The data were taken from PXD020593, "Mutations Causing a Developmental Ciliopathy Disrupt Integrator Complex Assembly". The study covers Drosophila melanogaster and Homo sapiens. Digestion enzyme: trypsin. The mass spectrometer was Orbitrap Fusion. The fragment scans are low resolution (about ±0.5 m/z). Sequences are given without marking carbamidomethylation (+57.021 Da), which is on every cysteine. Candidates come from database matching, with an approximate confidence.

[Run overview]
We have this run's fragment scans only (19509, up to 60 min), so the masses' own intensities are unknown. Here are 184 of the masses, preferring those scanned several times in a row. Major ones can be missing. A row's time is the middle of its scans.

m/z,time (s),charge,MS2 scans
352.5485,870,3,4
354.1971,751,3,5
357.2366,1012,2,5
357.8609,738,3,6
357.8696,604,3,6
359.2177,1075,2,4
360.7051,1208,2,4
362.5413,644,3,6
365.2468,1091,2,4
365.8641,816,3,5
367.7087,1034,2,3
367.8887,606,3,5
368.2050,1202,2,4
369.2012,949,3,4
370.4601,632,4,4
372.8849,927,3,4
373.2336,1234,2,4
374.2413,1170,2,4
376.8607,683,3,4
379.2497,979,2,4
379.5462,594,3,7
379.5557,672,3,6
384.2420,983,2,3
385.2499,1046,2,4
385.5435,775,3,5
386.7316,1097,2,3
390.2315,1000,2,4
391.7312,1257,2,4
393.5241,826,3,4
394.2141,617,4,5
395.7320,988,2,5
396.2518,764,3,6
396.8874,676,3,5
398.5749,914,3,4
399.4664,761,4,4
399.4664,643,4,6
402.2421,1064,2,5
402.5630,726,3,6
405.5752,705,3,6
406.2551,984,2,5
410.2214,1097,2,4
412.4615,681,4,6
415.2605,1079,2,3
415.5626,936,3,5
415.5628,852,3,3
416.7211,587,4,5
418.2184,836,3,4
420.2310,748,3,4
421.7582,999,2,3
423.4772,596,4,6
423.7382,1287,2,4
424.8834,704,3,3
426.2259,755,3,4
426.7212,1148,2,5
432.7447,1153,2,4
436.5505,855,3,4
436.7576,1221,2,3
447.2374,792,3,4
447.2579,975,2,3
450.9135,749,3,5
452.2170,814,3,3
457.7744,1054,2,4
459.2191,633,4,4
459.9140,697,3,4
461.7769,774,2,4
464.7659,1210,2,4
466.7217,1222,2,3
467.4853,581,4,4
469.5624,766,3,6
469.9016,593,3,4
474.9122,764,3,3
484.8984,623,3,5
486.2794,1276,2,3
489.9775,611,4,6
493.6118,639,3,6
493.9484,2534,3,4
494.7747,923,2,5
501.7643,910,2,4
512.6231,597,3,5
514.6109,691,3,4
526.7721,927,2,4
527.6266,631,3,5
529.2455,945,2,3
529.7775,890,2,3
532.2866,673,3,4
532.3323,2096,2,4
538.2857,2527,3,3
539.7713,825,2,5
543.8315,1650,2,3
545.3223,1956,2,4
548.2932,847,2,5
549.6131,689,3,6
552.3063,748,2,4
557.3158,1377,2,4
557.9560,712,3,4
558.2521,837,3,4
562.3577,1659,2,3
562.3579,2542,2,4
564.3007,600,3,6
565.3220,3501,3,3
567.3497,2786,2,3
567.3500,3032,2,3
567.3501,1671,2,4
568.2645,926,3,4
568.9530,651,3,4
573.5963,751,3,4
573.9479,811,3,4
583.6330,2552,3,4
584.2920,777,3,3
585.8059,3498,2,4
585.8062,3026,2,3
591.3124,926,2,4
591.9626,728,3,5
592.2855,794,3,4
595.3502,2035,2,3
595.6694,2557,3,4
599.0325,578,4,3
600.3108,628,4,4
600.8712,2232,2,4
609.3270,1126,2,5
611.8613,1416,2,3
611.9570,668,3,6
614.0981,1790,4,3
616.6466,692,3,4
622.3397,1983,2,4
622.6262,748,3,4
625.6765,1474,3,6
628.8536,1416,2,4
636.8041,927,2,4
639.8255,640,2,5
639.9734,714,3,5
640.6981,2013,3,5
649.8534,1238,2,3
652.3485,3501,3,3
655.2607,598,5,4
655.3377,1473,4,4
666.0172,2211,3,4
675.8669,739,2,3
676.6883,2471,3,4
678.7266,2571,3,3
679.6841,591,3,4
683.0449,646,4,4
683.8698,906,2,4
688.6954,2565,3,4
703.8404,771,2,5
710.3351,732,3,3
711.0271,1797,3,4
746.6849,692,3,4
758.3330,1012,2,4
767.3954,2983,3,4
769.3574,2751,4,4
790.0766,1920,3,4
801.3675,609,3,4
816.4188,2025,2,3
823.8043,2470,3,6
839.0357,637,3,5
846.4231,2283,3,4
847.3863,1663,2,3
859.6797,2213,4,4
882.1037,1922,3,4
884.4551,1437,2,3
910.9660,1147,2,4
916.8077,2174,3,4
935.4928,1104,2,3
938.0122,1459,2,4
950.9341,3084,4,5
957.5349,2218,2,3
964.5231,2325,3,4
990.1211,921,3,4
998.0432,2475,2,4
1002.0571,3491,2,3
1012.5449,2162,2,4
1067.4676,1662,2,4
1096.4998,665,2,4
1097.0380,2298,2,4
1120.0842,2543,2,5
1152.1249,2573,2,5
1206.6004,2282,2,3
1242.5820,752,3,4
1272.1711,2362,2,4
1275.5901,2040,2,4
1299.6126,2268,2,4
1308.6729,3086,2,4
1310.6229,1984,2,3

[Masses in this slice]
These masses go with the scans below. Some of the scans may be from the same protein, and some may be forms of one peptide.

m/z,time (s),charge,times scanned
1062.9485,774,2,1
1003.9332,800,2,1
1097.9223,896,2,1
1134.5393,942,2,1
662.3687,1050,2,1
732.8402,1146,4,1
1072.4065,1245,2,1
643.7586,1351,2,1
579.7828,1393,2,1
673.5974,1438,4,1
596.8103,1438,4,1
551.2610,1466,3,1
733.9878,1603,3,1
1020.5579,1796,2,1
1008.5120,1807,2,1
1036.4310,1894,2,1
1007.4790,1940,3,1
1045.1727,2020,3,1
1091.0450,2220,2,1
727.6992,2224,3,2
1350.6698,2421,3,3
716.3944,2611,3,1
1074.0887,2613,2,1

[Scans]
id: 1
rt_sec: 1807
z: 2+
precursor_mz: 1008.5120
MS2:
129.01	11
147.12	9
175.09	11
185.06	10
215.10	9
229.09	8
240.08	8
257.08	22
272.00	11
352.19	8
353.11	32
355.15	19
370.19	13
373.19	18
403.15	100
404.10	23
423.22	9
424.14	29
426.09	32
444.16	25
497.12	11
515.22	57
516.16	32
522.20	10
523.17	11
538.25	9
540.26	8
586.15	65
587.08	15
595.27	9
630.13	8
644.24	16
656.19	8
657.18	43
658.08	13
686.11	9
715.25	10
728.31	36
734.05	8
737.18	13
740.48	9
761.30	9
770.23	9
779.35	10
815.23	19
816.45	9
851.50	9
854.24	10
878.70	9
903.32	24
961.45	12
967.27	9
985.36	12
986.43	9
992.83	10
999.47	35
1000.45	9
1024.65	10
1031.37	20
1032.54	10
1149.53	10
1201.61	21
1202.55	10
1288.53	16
Putative IDs:
- [Acetyl]-SAATAAAAASGIQSTAGAIPMR (near certain, 99%)
Protein: Microfibrillar-associated protein 1 (Mfap1, Q9W062, Drosophila melanogaster)
Ions assigned:
403.15,y3
586.15,b7
515.22,b6
657.18,b8
728.31,b9
999.47,precursor-18^2+
426.09,b5-18
444.16,b5
903.32,y9
404.10,y3 13C
1201.61,y12
1031.37,y10
815.23,b10
373.19,b4
1288.53,y13
644.24,y6
658.08,b8 13C
985.36,b12
497.12,b6-18
175.09,y1
272.00,b3
715.25,y7
1202.55,y12 13C
1032.54,y10 13C
854.24,b11-18
967.27,b12-18
986.43,b12 13C

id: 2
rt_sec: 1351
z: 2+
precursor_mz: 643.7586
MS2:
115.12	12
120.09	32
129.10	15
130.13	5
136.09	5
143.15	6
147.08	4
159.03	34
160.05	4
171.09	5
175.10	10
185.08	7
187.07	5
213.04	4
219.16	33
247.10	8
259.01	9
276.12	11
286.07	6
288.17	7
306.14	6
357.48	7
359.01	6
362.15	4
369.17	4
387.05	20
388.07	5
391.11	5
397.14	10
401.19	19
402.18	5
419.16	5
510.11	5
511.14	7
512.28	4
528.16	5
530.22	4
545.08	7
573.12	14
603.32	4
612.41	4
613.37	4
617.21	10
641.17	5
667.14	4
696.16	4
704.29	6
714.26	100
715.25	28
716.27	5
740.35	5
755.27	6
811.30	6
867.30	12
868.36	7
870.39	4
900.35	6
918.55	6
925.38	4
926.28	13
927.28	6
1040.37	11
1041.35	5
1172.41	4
Putative IDs: not identified

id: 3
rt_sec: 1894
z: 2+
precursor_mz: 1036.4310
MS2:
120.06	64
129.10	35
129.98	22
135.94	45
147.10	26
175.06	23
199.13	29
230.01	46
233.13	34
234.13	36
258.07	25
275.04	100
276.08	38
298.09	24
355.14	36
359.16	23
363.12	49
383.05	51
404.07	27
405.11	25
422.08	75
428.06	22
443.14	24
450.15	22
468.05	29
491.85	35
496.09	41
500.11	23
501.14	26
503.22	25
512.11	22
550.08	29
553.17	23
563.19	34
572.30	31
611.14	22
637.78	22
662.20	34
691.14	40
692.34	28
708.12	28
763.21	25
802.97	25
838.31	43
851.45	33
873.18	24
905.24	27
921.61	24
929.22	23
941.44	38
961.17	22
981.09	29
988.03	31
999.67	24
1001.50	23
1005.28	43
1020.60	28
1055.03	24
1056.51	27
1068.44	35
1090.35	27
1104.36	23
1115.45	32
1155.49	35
Putative IDs:
- CNFQEMFNYFQAESEK (near certain, 99%)
Protein: DNA topoisomerase 1 (Top1, P30189, Drosophila melanogaster)
Ions assigned:
275.04,b2
422.08,b3
120.06,Imm-F
363.12,y3
135.94,Imm-Y
838.31,y7
691.14,y6
129.10,y1-18
662.20,b5-17
563.19,y5
1115.45,y9
550.08,b4
404.07,b3-18
501.14,y8^2+
147.10,y1
258.07,b2-17 or y2-18
1001.50,y8
929.22,a7

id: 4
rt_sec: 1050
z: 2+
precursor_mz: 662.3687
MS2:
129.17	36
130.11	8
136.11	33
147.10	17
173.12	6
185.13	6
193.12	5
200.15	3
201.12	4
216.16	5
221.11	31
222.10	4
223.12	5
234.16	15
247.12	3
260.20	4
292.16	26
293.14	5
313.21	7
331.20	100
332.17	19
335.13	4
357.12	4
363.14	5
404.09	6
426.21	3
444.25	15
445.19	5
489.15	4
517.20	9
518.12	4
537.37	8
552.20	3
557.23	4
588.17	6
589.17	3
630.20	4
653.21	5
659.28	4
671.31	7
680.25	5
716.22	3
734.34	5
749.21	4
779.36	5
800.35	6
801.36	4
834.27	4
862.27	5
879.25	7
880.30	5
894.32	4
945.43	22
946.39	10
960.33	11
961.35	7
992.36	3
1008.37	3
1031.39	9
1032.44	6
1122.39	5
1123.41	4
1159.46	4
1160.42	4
Putative IDs:
- [Acetyl]-MSAILNHAIRR (long shot, 20%)
- RRPSGTSHNALK (long shot, 15%)
The fragments do not clearly separate these candidates.
Protein: Levy, isoform A (levy, Q9W1N3, Drosophila melanogaster), if the peptide is right
Ions assigned (first sequence):
331.20,y2
444.25,y3
313.21,y2-18
426.21,y3-18

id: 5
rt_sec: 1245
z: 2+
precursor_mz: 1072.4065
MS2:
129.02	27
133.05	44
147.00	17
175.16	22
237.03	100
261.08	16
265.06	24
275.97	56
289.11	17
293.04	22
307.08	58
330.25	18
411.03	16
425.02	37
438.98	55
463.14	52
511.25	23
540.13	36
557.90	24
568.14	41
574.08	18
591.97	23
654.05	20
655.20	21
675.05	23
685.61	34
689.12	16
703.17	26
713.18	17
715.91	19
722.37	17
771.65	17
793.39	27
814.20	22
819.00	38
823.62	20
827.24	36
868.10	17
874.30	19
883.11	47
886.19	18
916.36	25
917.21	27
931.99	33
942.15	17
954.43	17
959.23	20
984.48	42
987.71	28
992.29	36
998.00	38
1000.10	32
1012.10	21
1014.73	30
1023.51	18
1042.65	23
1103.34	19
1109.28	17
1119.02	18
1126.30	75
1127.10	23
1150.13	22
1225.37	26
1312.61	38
Putative IDs:
- TYCDYESVNECMEGVCK (near certain, 99%)
Protein: Protein enhancer of rudimentary (e(r), Q24337, Drosophila melanogaster)
Ions assigned:
237.03,a2
1126.30,y9
307.08,y2
463.14,y4
883.11,y7
1312.61,y11
425.02,b3
540.13,b4
129.02,y1-18
703.17,b5
1225.37,y10
265.06,b2
814.20,b6-18
574.08,y5-18
289.11,y2-18
1109.28,y9-17
147.00,y1

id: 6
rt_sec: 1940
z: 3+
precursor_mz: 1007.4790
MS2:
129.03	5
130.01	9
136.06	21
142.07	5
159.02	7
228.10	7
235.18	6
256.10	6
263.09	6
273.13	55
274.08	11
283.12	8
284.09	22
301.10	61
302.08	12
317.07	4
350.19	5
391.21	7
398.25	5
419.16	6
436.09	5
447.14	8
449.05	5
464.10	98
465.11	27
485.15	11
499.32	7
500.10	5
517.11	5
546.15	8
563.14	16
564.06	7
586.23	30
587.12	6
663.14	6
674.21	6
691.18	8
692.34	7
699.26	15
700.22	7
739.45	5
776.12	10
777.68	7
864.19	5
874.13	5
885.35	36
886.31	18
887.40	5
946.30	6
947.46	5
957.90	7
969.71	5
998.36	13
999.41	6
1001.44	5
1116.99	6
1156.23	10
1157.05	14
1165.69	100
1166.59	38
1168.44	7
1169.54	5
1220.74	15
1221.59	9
Putative IDs:
- NWYVQPSCATSGDGLSEGLIWLTSNHK (near certain, 99%)
Protein: ADP-ribosylation factor 6 (Arf6, P40946, Drosophila melanogaster)
Ions assigned:
1165.69,y22^2+
464.10,b3
301.10,b2
273.13,a2
885.35,y7
586.23,y5
465.11,b3 13C
284.09,y2
136.06,Imm-Y
886.31,y7 13C
563.14,b4
699.26,y6
998.36,y8
485.15,y4
130.01,y1-17
691.18,b5
283.12,b2-18
447.14,b3-17
546.15,b4-17
564.06,b4 13C
957.90,y18^2+
159.02,Imm-W
700.22,y6 13C
1168.44,y10
674.21,b5-17
1116.99,y21^2+
587.12,y5 13C
946.30,b18-18^2+
999.41,y8 13C
1169.54,y10 13C
350.19,y6^2+
129.03,y1-18
398.25,y3
436.09,a3

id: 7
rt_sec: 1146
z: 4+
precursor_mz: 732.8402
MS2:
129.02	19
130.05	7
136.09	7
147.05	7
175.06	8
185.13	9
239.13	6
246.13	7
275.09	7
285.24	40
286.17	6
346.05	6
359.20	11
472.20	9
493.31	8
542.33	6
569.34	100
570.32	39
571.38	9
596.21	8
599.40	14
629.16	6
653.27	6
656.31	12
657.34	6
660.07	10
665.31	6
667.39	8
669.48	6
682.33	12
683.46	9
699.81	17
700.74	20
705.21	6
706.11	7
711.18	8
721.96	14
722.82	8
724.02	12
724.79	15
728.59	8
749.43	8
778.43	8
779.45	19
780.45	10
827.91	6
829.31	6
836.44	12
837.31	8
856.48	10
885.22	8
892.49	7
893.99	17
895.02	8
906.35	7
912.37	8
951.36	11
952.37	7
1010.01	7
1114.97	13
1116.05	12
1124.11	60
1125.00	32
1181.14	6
Putative IDs:
- RKQEATDRPDGGMDNDDDDDIPLLAR (near certain, 99%)
Protein: DNA topoisomerase 1 (Top1, P30189, Drosophila melanogaster)
Ions assigned:
569.34,y5
1124.11,b20^2+
285.24,b2
570.32,y5 13C
700.74,y19^3+
779.45,b14^2+ or y7-18
129.02,a1
893.99,b16^2+
721.96,b13^2+
599.40,b10^2+
1114.97,b20-18^2+
836.44,b15^2+
656.31,b12^2+
682.33,y6
359.20,y3
951.36,b17^2+
472.20,y4
493.31,b8^2+
596.21,b5-17 or b16^3+
175.06,y1
912.37,y8
246.13,y2
829.31,b7
542.33,b4
665.31,y6-17

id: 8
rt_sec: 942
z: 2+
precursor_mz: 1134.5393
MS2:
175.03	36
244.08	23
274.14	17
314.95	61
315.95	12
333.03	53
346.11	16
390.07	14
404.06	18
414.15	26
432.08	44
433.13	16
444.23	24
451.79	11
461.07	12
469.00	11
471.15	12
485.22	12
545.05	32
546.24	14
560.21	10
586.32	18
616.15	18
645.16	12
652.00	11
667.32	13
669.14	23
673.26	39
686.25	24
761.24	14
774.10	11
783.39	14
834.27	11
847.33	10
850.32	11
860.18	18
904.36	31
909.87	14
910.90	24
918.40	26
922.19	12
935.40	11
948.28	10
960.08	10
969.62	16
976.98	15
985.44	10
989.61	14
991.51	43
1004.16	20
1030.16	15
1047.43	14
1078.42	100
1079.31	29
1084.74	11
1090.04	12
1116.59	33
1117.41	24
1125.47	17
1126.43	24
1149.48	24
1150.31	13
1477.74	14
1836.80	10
Putative IDs:
- SSSAVGNTSSGPSASSGSSGATGLVR (near certain, 99%)
Protein: Mediator of RNA polymerase II transcription subunit 1 (MED1, Q9VP05, Drosophila melanogaster)
Ions assigned:
1078.42,y12
314.95,b4-18
333.03,b4
432.08,b5
991.51,y11
673.26,y7
175.03,y1
545.05,y5
904.36,y10
1079.31,y12 13C
414.15,b5-18
918.40,b11-17
1149.48,y13
686.25,b8-18
444.23,y4
244.08,b3-18
1004.16,y23^2+
404.06,a5
616.15,y6
860.18,b10-18
1125.47,precursor-18^2+
274.14,y2
433.13,b5 13C
909.87,y21-18^2+
546.24,y5 13C
1047.43,y24^2+
1477.74,y17
1150.31,y13 13C
667.32,y15^2+
471.15,b6-18
461.07,a6
935.40,b11
850.32,a10
847.33,y9
1836.80,y21

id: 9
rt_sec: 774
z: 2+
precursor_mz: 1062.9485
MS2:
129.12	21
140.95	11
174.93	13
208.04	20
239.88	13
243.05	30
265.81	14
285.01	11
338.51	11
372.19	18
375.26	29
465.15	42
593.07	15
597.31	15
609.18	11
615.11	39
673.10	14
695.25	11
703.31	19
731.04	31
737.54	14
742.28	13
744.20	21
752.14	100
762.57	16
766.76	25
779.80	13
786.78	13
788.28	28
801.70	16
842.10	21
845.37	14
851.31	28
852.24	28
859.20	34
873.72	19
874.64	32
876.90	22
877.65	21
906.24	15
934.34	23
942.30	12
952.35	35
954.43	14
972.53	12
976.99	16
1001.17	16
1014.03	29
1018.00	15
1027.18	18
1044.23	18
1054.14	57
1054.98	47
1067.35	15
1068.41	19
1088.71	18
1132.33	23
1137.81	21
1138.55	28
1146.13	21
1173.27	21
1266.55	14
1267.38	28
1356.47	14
Putative IDs:
- AGNEKDEDQADTVGCCSLR (near certain, 99%)
Protein: DNA topoisomerase 1 (Top1, P30189, Drosophila melanogaster)
Ions assigned:
752.14,y6
1054.14,precursor-18^2+
615.11,b6
952.35,y8
859.20,b8
243.05,b3
375.26,y3
1138.55,y10
851.31,y7
934.34,y8-18
744.20,b7
842.10,b8-17
129.12,b2
1173.27,b11
877.65,y15^2+
372.19,b4
1067.35,y9
597.31,b6-18
1266.55,y11
1356.47,b13-17
174.93,y1
695.25,y5

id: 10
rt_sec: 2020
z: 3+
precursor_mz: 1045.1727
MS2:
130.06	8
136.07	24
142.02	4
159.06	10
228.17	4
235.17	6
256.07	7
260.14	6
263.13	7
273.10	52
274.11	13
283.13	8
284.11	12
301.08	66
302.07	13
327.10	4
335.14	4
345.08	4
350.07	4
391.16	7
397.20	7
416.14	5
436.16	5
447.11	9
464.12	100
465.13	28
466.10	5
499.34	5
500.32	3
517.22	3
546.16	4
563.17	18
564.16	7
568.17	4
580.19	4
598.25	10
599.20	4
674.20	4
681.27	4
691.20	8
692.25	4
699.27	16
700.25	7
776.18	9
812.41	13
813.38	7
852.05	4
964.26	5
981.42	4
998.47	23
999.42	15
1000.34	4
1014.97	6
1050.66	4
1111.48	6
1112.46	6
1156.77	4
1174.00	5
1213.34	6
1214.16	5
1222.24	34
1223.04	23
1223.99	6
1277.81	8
Relative to scan 6, the neutral mass is about 113.08 Da heavier. Shared peaks include scan 6's b2, b3, b4 and b5. Shifted by that mass: scan 6's y2 to 397.20 (y3 here), y4 to 598.25 (y5 here), y5 to 699.27 (y6 here), y6 to 812.41 (y7 here), y7 to 998.47 (y8 here).
Putative IDs:
- NWYVQPSCATSGDGLSEGLIWLTSNHKL (near certain, 99%)
Protein: ADP-ribosylation factor 6 (Arf6, P40946, Drosophila melanogaster)
Ions assigned:
464.12,b3
301.08,b2
273.10,a2
1222.24,y23^2+
465.13,b3 13C
136.07,Imm-Y
998.47,y8
563.17,b4
699.27,y6
999.42,y8 13C
812.41,y7
284.11,b2-17
598.25,y5
159.06,Imm-W
447.11,b3-17
283.13,b2-18
691.20,b5
700.25,y6 13C
397.20,y3
564.16,b4 13C
813.38,y7 13C
256.07,y4^2+
260.14,y2
1111.48,y9
436.16,a3
674.20,b5-17
546.16,b4-17
692.25,b5 13C
681.27,y6-18
599.20,y5 13C
580.19,y5-18
981.42,y8-17

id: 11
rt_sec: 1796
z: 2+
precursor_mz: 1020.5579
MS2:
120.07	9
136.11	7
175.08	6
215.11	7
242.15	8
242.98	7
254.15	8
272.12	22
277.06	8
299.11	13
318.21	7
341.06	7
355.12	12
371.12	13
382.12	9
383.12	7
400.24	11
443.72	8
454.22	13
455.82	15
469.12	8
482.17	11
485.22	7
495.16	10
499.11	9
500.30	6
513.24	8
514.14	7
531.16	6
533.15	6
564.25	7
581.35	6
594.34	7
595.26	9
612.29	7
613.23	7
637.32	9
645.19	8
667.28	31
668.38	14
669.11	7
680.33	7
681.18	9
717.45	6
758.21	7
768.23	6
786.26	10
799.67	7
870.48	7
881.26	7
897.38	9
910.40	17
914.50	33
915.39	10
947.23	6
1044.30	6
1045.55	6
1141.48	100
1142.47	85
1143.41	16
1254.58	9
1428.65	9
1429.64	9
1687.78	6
Putative IDs:
- LQGTLVSSLPFTEPAQVPR (near certain, 99%)
Protein: Mediator of RNA polymerase II transcription subunit 1 (MED1, Q9VP05, Drosophila melanogaster)
Ions assigned:
1141.48,y10
1142.47,y10 13C
667.28,y6
272.12,y2
668.38,y6 13C
299.11,b3
371.12,y3
400.24,b4
482.17,y4-17
495.16,b5-18
786.26,b8
120.07,Imm-F
499.11,y4
595.26,b6-17
1429.64,y13 13C
1428.65,y13
382.12,b4-18
681.18,b7-18
897.38,y8
1254.58,y11
513.24,b5
242.15,b2
254.15,y2-18
612.29,b6
881.26,b9-18
485.22,a5
758.21,a8
594.34,b6-18
768.23,b8-18
175.08,y1

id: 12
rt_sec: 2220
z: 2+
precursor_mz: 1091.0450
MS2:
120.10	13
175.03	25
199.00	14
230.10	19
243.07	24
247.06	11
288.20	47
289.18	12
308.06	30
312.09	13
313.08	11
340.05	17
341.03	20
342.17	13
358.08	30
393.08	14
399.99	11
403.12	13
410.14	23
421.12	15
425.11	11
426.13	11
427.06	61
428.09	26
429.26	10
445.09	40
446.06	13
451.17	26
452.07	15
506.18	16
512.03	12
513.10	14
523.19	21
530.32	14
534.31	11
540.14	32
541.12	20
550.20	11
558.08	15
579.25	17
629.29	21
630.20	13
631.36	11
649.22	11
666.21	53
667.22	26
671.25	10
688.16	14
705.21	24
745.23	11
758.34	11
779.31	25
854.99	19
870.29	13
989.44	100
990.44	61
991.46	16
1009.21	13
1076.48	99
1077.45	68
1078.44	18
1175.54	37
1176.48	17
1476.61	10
Putative IDs:
- DNQSLFGDEVSPLLSQYIR (near certain, 99%)
Protein: Negative elongation factor B (NELF-B, Q9Y113, Drosophila melanogaster)
Ions assigned:
989.44,y8
1076.48,y9
1077.45,y9 13C
990.44,y8 13C
427.06,b4-18
666.21,y5
288.20,y2
445.09,b4
1175.54,y10
540.14,b5-18
358.08,b3
667.22,y5 13C
451.17,y3
175.03,y1
779.31,y6
705.21,b6
341.03,b3-17
230.10,b2
1176.48,y10 13C
340.05,b3-18
579.25,y4
558.08,b5
688.16,b6-17
446.06,b4 13C
120.10,Imm-F
649.22,y5-17
745.23,b7-17
1476.61,y13

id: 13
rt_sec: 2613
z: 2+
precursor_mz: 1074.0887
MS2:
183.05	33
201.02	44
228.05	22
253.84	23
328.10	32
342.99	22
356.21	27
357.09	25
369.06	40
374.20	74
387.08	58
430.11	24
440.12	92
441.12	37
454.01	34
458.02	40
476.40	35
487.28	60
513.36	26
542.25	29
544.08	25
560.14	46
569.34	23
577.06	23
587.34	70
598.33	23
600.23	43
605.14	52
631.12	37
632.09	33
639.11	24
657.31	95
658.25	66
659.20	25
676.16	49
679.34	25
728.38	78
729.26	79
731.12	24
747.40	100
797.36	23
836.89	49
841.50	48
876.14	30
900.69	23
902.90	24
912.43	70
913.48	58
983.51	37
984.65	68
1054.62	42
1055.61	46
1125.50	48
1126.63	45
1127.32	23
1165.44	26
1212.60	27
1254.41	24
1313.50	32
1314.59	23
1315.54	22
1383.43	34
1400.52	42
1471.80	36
Putative IDs:
- SLADAFAASTSAAAAIAGLINLK (near certain, 99%)
Protein: Mediator of RNA polymerase II transcription subunit 1 (MED1, Q9VP05, Drosophila melanogaster)
Ions assigned:
747.40,b8
657.31,y6
440.12,b5-18
729.26,b8-18
728.38,y7
374.20,y3
912.43,y9
487.28,y4
387.08,b4
605.14,b6
676.16,b7
841.50,y8
1125.50,y12
201.02,b2
600.23,y5
1054.62,y11
1400.52,y15
458.02,b5
369.06,b4-18
983.51,y10
441.12,b5-18 13C
1471.80,y16
183.05,b2-18
1313.50,y14
1212.60,y13
356.21,y3-18
430.11,a5
577.06,a6
1314.59,y14 13C

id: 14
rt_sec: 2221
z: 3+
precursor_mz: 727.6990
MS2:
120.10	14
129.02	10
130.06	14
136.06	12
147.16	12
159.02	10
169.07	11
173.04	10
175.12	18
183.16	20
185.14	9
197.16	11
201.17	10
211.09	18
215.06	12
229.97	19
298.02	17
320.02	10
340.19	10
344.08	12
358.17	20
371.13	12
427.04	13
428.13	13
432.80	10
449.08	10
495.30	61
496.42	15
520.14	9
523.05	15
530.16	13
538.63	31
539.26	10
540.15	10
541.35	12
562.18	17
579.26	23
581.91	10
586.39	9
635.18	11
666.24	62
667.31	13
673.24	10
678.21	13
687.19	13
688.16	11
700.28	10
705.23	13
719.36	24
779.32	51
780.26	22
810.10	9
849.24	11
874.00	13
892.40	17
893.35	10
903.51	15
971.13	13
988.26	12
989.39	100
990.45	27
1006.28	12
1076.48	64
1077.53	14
The same neutral mass as scan 12, in a different charge state and at about the same time. The peaks in common include that scan's b3, b6, y1, y4, y5, y6, y8 and y9.
Putative IDs:
- DNQSLFGDEVSPLLSQYIR (near certain, 99%)
Protein: Negative elongation factor B (NELF-B, Q9Y113, Drosophila melanogaster)
Ions assigned:
989.39,y8
1076.48,y9
666.24,y5
495.30,y8^2+
779.32,y6
538.63,y9^2+
990.45,y8 13C
579.26,y4
780.26,y6 13C
358.17,b3
229.97,b2
175.12,y1
562.18,y4-17
892.40,y7
120.10,Imm-F
1077.53,y9 13C
687.19,b6-18
667.31,y5 13C
705.23,b6
427.04,b4-18
1006.28,b9
136.06,Imm-Y
988.26,b9-18
849.24,a8
893.35,y7 13C
540.15,b5-18

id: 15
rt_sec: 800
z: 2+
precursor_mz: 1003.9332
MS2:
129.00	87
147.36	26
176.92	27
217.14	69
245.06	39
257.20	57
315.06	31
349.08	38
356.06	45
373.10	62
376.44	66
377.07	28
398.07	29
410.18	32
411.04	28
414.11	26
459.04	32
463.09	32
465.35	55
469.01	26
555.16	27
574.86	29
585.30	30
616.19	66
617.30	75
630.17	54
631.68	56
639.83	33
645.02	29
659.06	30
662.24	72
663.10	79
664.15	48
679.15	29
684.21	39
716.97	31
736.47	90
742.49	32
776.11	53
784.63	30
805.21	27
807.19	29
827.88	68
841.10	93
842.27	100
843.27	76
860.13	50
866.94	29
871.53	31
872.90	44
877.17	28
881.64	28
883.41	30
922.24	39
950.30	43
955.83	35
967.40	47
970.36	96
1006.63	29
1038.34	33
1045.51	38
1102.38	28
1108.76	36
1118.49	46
Putative IDs:
- MLQQDEEQQTNPTDDSK (near certain, 99%)
Protein: Nuclear pore complex protein Nup205 (Nup205, Q8IQV9, Drosophila melanogaster)
Ions assigned:
129.00,y1-18
662.24,y6
217.14,a2
616.19,b5
373.10,b3
631.68,y11^2+
776.11,y7
356.06,b3-17
245.06,b2
349.08,y3
1102.38,a9
877.17,y8

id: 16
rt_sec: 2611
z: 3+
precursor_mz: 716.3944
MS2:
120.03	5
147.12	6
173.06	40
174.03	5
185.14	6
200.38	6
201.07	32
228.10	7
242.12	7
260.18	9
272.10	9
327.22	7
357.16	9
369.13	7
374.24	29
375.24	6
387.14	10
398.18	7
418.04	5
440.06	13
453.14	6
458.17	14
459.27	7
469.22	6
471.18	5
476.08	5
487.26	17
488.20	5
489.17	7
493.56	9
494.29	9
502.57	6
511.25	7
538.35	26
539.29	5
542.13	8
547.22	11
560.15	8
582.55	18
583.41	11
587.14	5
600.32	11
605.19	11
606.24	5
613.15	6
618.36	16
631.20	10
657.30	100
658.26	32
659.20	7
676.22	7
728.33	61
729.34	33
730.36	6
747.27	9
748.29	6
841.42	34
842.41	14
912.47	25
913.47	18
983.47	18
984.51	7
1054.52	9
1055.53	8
Same neutral mass as scan 13, in a different charge state and at about the same time. The peaks in common include that scan's y4, y5, y6, y7, y8, y9, y10 and y11.
Putative IDs:
- SLADAFAASTSAAAAIAGLINLK (near certain, 99%)
Protein: Mediator of RNA polymerase II transcription subunit 1 (MED1, Q9VP05, Drosophila melanogaster)
Ions assigned:
657.30,y6
728.33,y7
173.06,a2
841.42,y8
729.34,y7 13C
658.26,y6 13C
201.07,b2
374.24,y3
538.35,b12-18^2+
912.47,y9
582.55,b13^2+
913.47,y9 13C
983.47,y10
487.26,y4
618.36,b14^2+
458.17,b5
842.41,y8 13C
440.06,b5-18
600.32,y5
547.22,b12^2+
605.19,b6
387.14,b4
1054.52,y11
272.10,b3
357.16,y3-17
260.18,y2
747.27,b8
242.12,y2-18
984.51,y10 13C
676.22,b7
369.13,b4-18
147.12,y1
375.24,y3 13C
469.22,y4-18
587.14,b6-18
120.03,Imm-F
488.20,y4 13C
606.24,b6 13C

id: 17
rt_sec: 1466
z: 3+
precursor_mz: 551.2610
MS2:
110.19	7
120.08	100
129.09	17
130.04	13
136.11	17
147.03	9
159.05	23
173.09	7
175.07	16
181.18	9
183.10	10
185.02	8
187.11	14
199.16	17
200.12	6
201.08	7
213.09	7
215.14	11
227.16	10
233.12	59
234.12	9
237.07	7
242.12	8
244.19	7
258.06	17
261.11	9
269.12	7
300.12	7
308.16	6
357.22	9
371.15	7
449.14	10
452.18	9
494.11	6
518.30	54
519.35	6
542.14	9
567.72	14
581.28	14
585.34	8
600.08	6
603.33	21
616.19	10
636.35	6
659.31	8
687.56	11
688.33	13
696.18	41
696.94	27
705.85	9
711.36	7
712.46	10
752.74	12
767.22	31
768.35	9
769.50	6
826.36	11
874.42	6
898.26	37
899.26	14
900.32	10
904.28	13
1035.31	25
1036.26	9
Putative IDs:
- FLWAVHMADENYR (near certain, 99%)
Protein: DNA topoisomerase 1 (Top1, P30189, Drosophila melanogaster)
Ions assigned:
120.08,Imm-F
233.12,a2
518.30,y8^2+
696.18,y5
898.26,y7
767.22,y6
1035.31,y8
159.05,Imm-W
603.33,y10^2+
136.11,Imm-Y
175.07,y1
567.72,y9^2+
581.28,y4
899.26,y7 13C
752.74,y12^2+
1036.26,y8 13C
768.35,y6 13C
261.11,b2
452.18,y3

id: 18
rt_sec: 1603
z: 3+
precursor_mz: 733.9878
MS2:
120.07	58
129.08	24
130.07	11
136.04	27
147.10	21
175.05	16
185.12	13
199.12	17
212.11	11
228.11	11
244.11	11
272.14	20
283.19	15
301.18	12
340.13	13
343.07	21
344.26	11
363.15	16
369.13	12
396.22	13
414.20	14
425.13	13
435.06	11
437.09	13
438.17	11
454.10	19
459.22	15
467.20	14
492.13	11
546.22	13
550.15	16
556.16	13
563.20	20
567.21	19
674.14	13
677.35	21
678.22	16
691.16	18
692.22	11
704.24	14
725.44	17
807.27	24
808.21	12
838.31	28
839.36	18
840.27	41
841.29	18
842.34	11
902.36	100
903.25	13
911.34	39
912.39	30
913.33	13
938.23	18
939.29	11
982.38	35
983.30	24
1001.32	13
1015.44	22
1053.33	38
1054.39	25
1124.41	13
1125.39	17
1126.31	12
Relative to scan 3, this peptide measures about 128.09 Da heavier. Shared peaks include scan 3's y1, y3, y5, y6, y7 and y8. Shifted by that mass: that scan's b3 to 550.15 (b4 here).
Putative IDs:
- KCNFQEMFNYFQAESEK (near certain, 99%)
Protein: DNA topoisomerase 1 (Top1, P30189, Drosophila melanogaster)
Ions assigned:
120.07,Imm-F
838.31,y7
136.04,Imm-Y
129.08,y1-18
807.27,b6
147.10,y1
563.20,y5
839.36,y7 13C
691.16,y6
938.23,b7
550.15,b4
363.15,y3
1001.32,y8
808.21,b6 13C
492.13,y4
939.29,b7 13C

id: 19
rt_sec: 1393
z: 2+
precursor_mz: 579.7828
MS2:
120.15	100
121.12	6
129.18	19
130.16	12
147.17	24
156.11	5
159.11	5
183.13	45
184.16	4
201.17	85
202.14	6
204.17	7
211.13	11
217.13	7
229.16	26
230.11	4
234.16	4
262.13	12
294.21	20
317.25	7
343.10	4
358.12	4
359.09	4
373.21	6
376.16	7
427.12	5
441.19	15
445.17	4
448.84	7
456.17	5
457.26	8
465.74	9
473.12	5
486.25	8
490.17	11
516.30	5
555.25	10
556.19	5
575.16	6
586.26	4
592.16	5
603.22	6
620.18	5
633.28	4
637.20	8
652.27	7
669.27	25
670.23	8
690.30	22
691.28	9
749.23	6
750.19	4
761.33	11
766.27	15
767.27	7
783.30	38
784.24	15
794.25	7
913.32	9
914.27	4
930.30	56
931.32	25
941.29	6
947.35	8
Putative IDs:
- EVFNNNFFK (near certain, 99%)
Protein: DNA topoisomerase 1 (Top1, P30189, Drosophila melanogaster)
Ions assigned:
120.15,Imm-F
201.17,a2
930.30,y7
783.30,y6
229.16,b2
669.27,y5
931.32,y7 13C
147.17,y1
690.30,a6
294.21,y2
766.27,y6-17
441.19,y3
784.24,y6 13C
211.13,b2-18
490.17,b4
555.25,y4
913.32,y7-17
465.74,y7^2+
670.23,y5 13C
767.27,y6-17 13C
652.27,y5-17
376.16,b3
473.12,b4-17
556.19,y4 13C
358.12,b3-18
586.26,b5-18
914.27,y7-17 13C

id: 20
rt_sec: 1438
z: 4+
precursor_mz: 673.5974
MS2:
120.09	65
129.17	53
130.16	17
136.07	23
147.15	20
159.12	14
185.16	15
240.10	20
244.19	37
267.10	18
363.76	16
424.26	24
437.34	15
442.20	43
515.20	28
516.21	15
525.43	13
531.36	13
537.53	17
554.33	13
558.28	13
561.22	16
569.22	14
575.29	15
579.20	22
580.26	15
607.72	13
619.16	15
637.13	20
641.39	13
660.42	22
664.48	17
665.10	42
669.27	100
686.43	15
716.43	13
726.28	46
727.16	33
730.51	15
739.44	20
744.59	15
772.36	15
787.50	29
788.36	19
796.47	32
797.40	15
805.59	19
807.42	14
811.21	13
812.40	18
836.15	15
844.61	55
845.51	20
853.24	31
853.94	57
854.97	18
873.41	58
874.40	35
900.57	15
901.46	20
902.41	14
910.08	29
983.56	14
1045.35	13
Putative IDs:
- EKEHILFDHTNLNNLFFHPTPK (near certain, 99%)
Protein: Negative elongation factor B (NELF-B, Q9Y113, Drosophila melanogaster)
Ions assigned:
669.27,precursor-18^4+
120.09,Imm-F
873.41,y7
844.61,b14-18^2+
726.28,y6
442.20,y4
244.19,y2
874.40,y7 13C
796.47,b13^2+
853.24,b14^2+
910.08,b15^2+
787.50,b13-18^2+
515.20,y13^3+
424.26,y4-18
579.20,y5
637.13,b5
240.10,b2-18
147.15,y1
739.44,b12^2+
664.48,y11^2+
363.76,y6^2+
772.36,y13^2+
437.34,y7^2+ or y11-18^3+
575.29,b9^2+
730.51,b12-18^2+
983.56,b16^2+

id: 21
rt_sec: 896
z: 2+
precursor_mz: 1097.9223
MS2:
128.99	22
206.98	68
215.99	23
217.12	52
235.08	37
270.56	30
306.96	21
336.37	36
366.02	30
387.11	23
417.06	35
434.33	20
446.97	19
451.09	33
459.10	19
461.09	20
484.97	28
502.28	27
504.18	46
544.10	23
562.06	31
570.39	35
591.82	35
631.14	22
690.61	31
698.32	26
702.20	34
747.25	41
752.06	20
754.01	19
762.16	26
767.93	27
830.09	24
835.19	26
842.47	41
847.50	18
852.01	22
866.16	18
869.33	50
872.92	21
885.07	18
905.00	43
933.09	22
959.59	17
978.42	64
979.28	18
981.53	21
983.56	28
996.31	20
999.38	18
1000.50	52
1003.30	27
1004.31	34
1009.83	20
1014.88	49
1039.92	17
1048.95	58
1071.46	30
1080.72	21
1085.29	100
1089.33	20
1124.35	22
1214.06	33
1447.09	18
Putative IDs:
- SFTDAETQTESEDCEGTCK (near certain, 99%)
Protein: Protein cappuccino (capu, Q24120, Drosophila melanogaster)
Ions assigned:
1085.29,y9
206.98,a2
217.12,b2-18
869.33,y7
504.18,b5-18
235.08,b2
1214.06,y10
451.09,b4
128.99,y1-18
306.96,y2
872.92,y15^2+
752.06,b7
754.01,y6

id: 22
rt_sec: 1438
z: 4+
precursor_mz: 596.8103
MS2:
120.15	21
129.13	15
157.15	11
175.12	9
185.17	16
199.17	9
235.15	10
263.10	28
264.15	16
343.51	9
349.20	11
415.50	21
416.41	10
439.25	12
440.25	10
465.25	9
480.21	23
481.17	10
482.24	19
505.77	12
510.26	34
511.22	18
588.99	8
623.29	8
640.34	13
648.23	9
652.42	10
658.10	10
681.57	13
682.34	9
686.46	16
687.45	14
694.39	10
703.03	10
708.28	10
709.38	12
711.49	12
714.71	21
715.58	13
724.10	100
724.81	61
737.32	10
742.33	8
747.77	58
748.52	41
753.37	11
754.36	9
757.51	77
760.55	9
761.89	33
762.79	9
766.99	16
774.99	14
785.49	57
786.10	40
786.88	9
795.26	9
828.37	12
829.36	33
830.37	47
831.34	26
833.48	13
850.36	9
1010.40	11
Putative IDs:
- KEGDDLFDRLNTQVLNEHLK (near certain, 99%)
Protein: DNA topoisomerase 1 (Top1, P30189, Drosophila melanogaster)
Ions assigned:
724.10,y12-18^2+
120.15,Imm-F
766.99,b13^2+
129.13,y1-18
640.34,y5
753.37,y6
652.42,b11^2+ or y16^3+
703.03,b12^2+
199.17,y3^2+
623.29,y5-17

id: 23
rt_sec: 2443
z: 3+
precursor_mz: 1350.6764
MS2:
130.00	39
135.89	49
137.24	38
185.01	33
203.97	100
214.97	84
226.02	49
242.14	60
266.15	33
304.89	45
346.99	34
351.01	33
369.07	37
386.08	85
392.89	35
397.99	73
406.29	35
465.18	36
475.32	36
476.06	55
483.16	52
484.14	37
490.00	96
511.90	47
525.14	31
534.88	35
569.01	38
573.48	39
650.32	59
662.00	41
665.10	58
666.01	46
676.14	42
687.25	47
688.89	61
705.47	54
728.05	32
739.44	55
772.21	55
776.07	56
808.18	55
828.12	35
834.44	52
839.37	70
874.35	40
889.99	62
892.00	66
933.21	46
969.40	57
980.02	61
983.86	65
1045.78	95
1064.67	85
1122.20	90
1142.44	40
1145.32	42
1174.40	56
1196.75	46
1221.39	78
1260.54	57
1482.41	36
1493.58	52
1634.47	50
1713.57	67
Putative IDs: unknown

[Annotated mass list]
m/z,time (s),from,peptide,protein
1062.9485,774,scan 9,AGNEKDEDQADTVGCCSLR,Top1
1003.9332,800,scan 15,MLQQDEEQQTNPTDDSK,Nup205
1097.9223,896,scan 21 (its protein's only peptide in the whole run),SFTDAETQTESEDCEGTCK,capu (rests on one peptide)
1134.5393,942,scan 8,SSSAVGNTSSGPSASSGSSGATGLVR,MED1
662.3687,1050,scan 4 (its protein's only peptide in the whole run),[Acetyl]-MSAILNHAIRR (only a guess),"levy, if the peptide is right (rests on one peptide)"
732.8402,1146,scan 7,RKQEATDRPDGGMDNDDDDDIPLLAR,Top1
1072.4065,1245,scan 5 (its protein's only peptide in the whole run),TYCDYESVNECMEGVCK,e(r) (rests on one peptide)
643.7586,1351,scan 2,unlabelled,-
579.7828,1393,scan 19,EVFNNNFFK,Top1
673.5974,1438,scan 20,EKEHILFDHTNLNNLFFHPTPK,NELF-B
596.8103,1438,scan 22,KEGDDLFDRLNTQVLNEHLK,Top1
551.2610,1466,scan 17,FLWAVHMADENYR,Top1
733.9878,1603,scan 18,KCNFQEMFNYFQAESEK,Top1
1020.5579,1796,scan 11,LQGTLVSSLPFTEPAQVPR,MED1
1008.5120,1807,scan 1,[Acetyl]-SAATAAAAASGIQSTAGAIPMR,Mfap1
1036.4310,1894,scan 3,CNFQEMFNYFQAESEK,Top1
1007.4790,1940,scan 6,NWYVQPSCATSGDGLSEGLIWLTSNHK,Arf6
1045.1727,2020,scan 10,NWYVQPSCATSGDGLSEGLIWLTSNHKL,Arf6
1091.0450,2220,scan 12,DNQSLFGDEVSPLLSQYIR,NELF-B
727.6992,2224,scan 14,DNQSLFGDEVSPLLSQYIR,NELF-B
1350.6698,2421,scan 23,unlabelled,-
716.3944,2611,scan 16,SLADAFAASTSAAAAIAGLINLK,MED1
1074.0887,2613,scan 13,SLADAFAASTSAAAAIAGLINLK,MED1

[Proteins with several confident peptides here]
- Scans 3, 7, 9, 17, 18, 19 and 22: 7 peptides of DNA topoisomerase 1 (Top1, P30189, Drosophila melanogaster). These scans cover residues 337-362, 495-503, 522-538, 712-730, 781-800 and 959-971 of its 972 residues.
- Scans 6 and 10: 2 peptides of ADP-ribosylation factor 6 (Arf6, P40946, Drosophila melanogaster). These scans cover residues 148-175 of its 175 residues.
- Scans 8, 11, 13 and 16: 3 peptides of Mediator of RNA polymerase II transcription subunit 1 (MED1, Q9VP05, Drosophila melanogaster). These scans cover residues 393-411, 592-614 and 912-937 of its 1475 residues.
- Scans 12, 14 and 20: 2 peptides of Negative elongation factor B (NELF-B, Q9Y113, Drosophila melanogaster). These scans cover residues 161-201 of its 594 residues.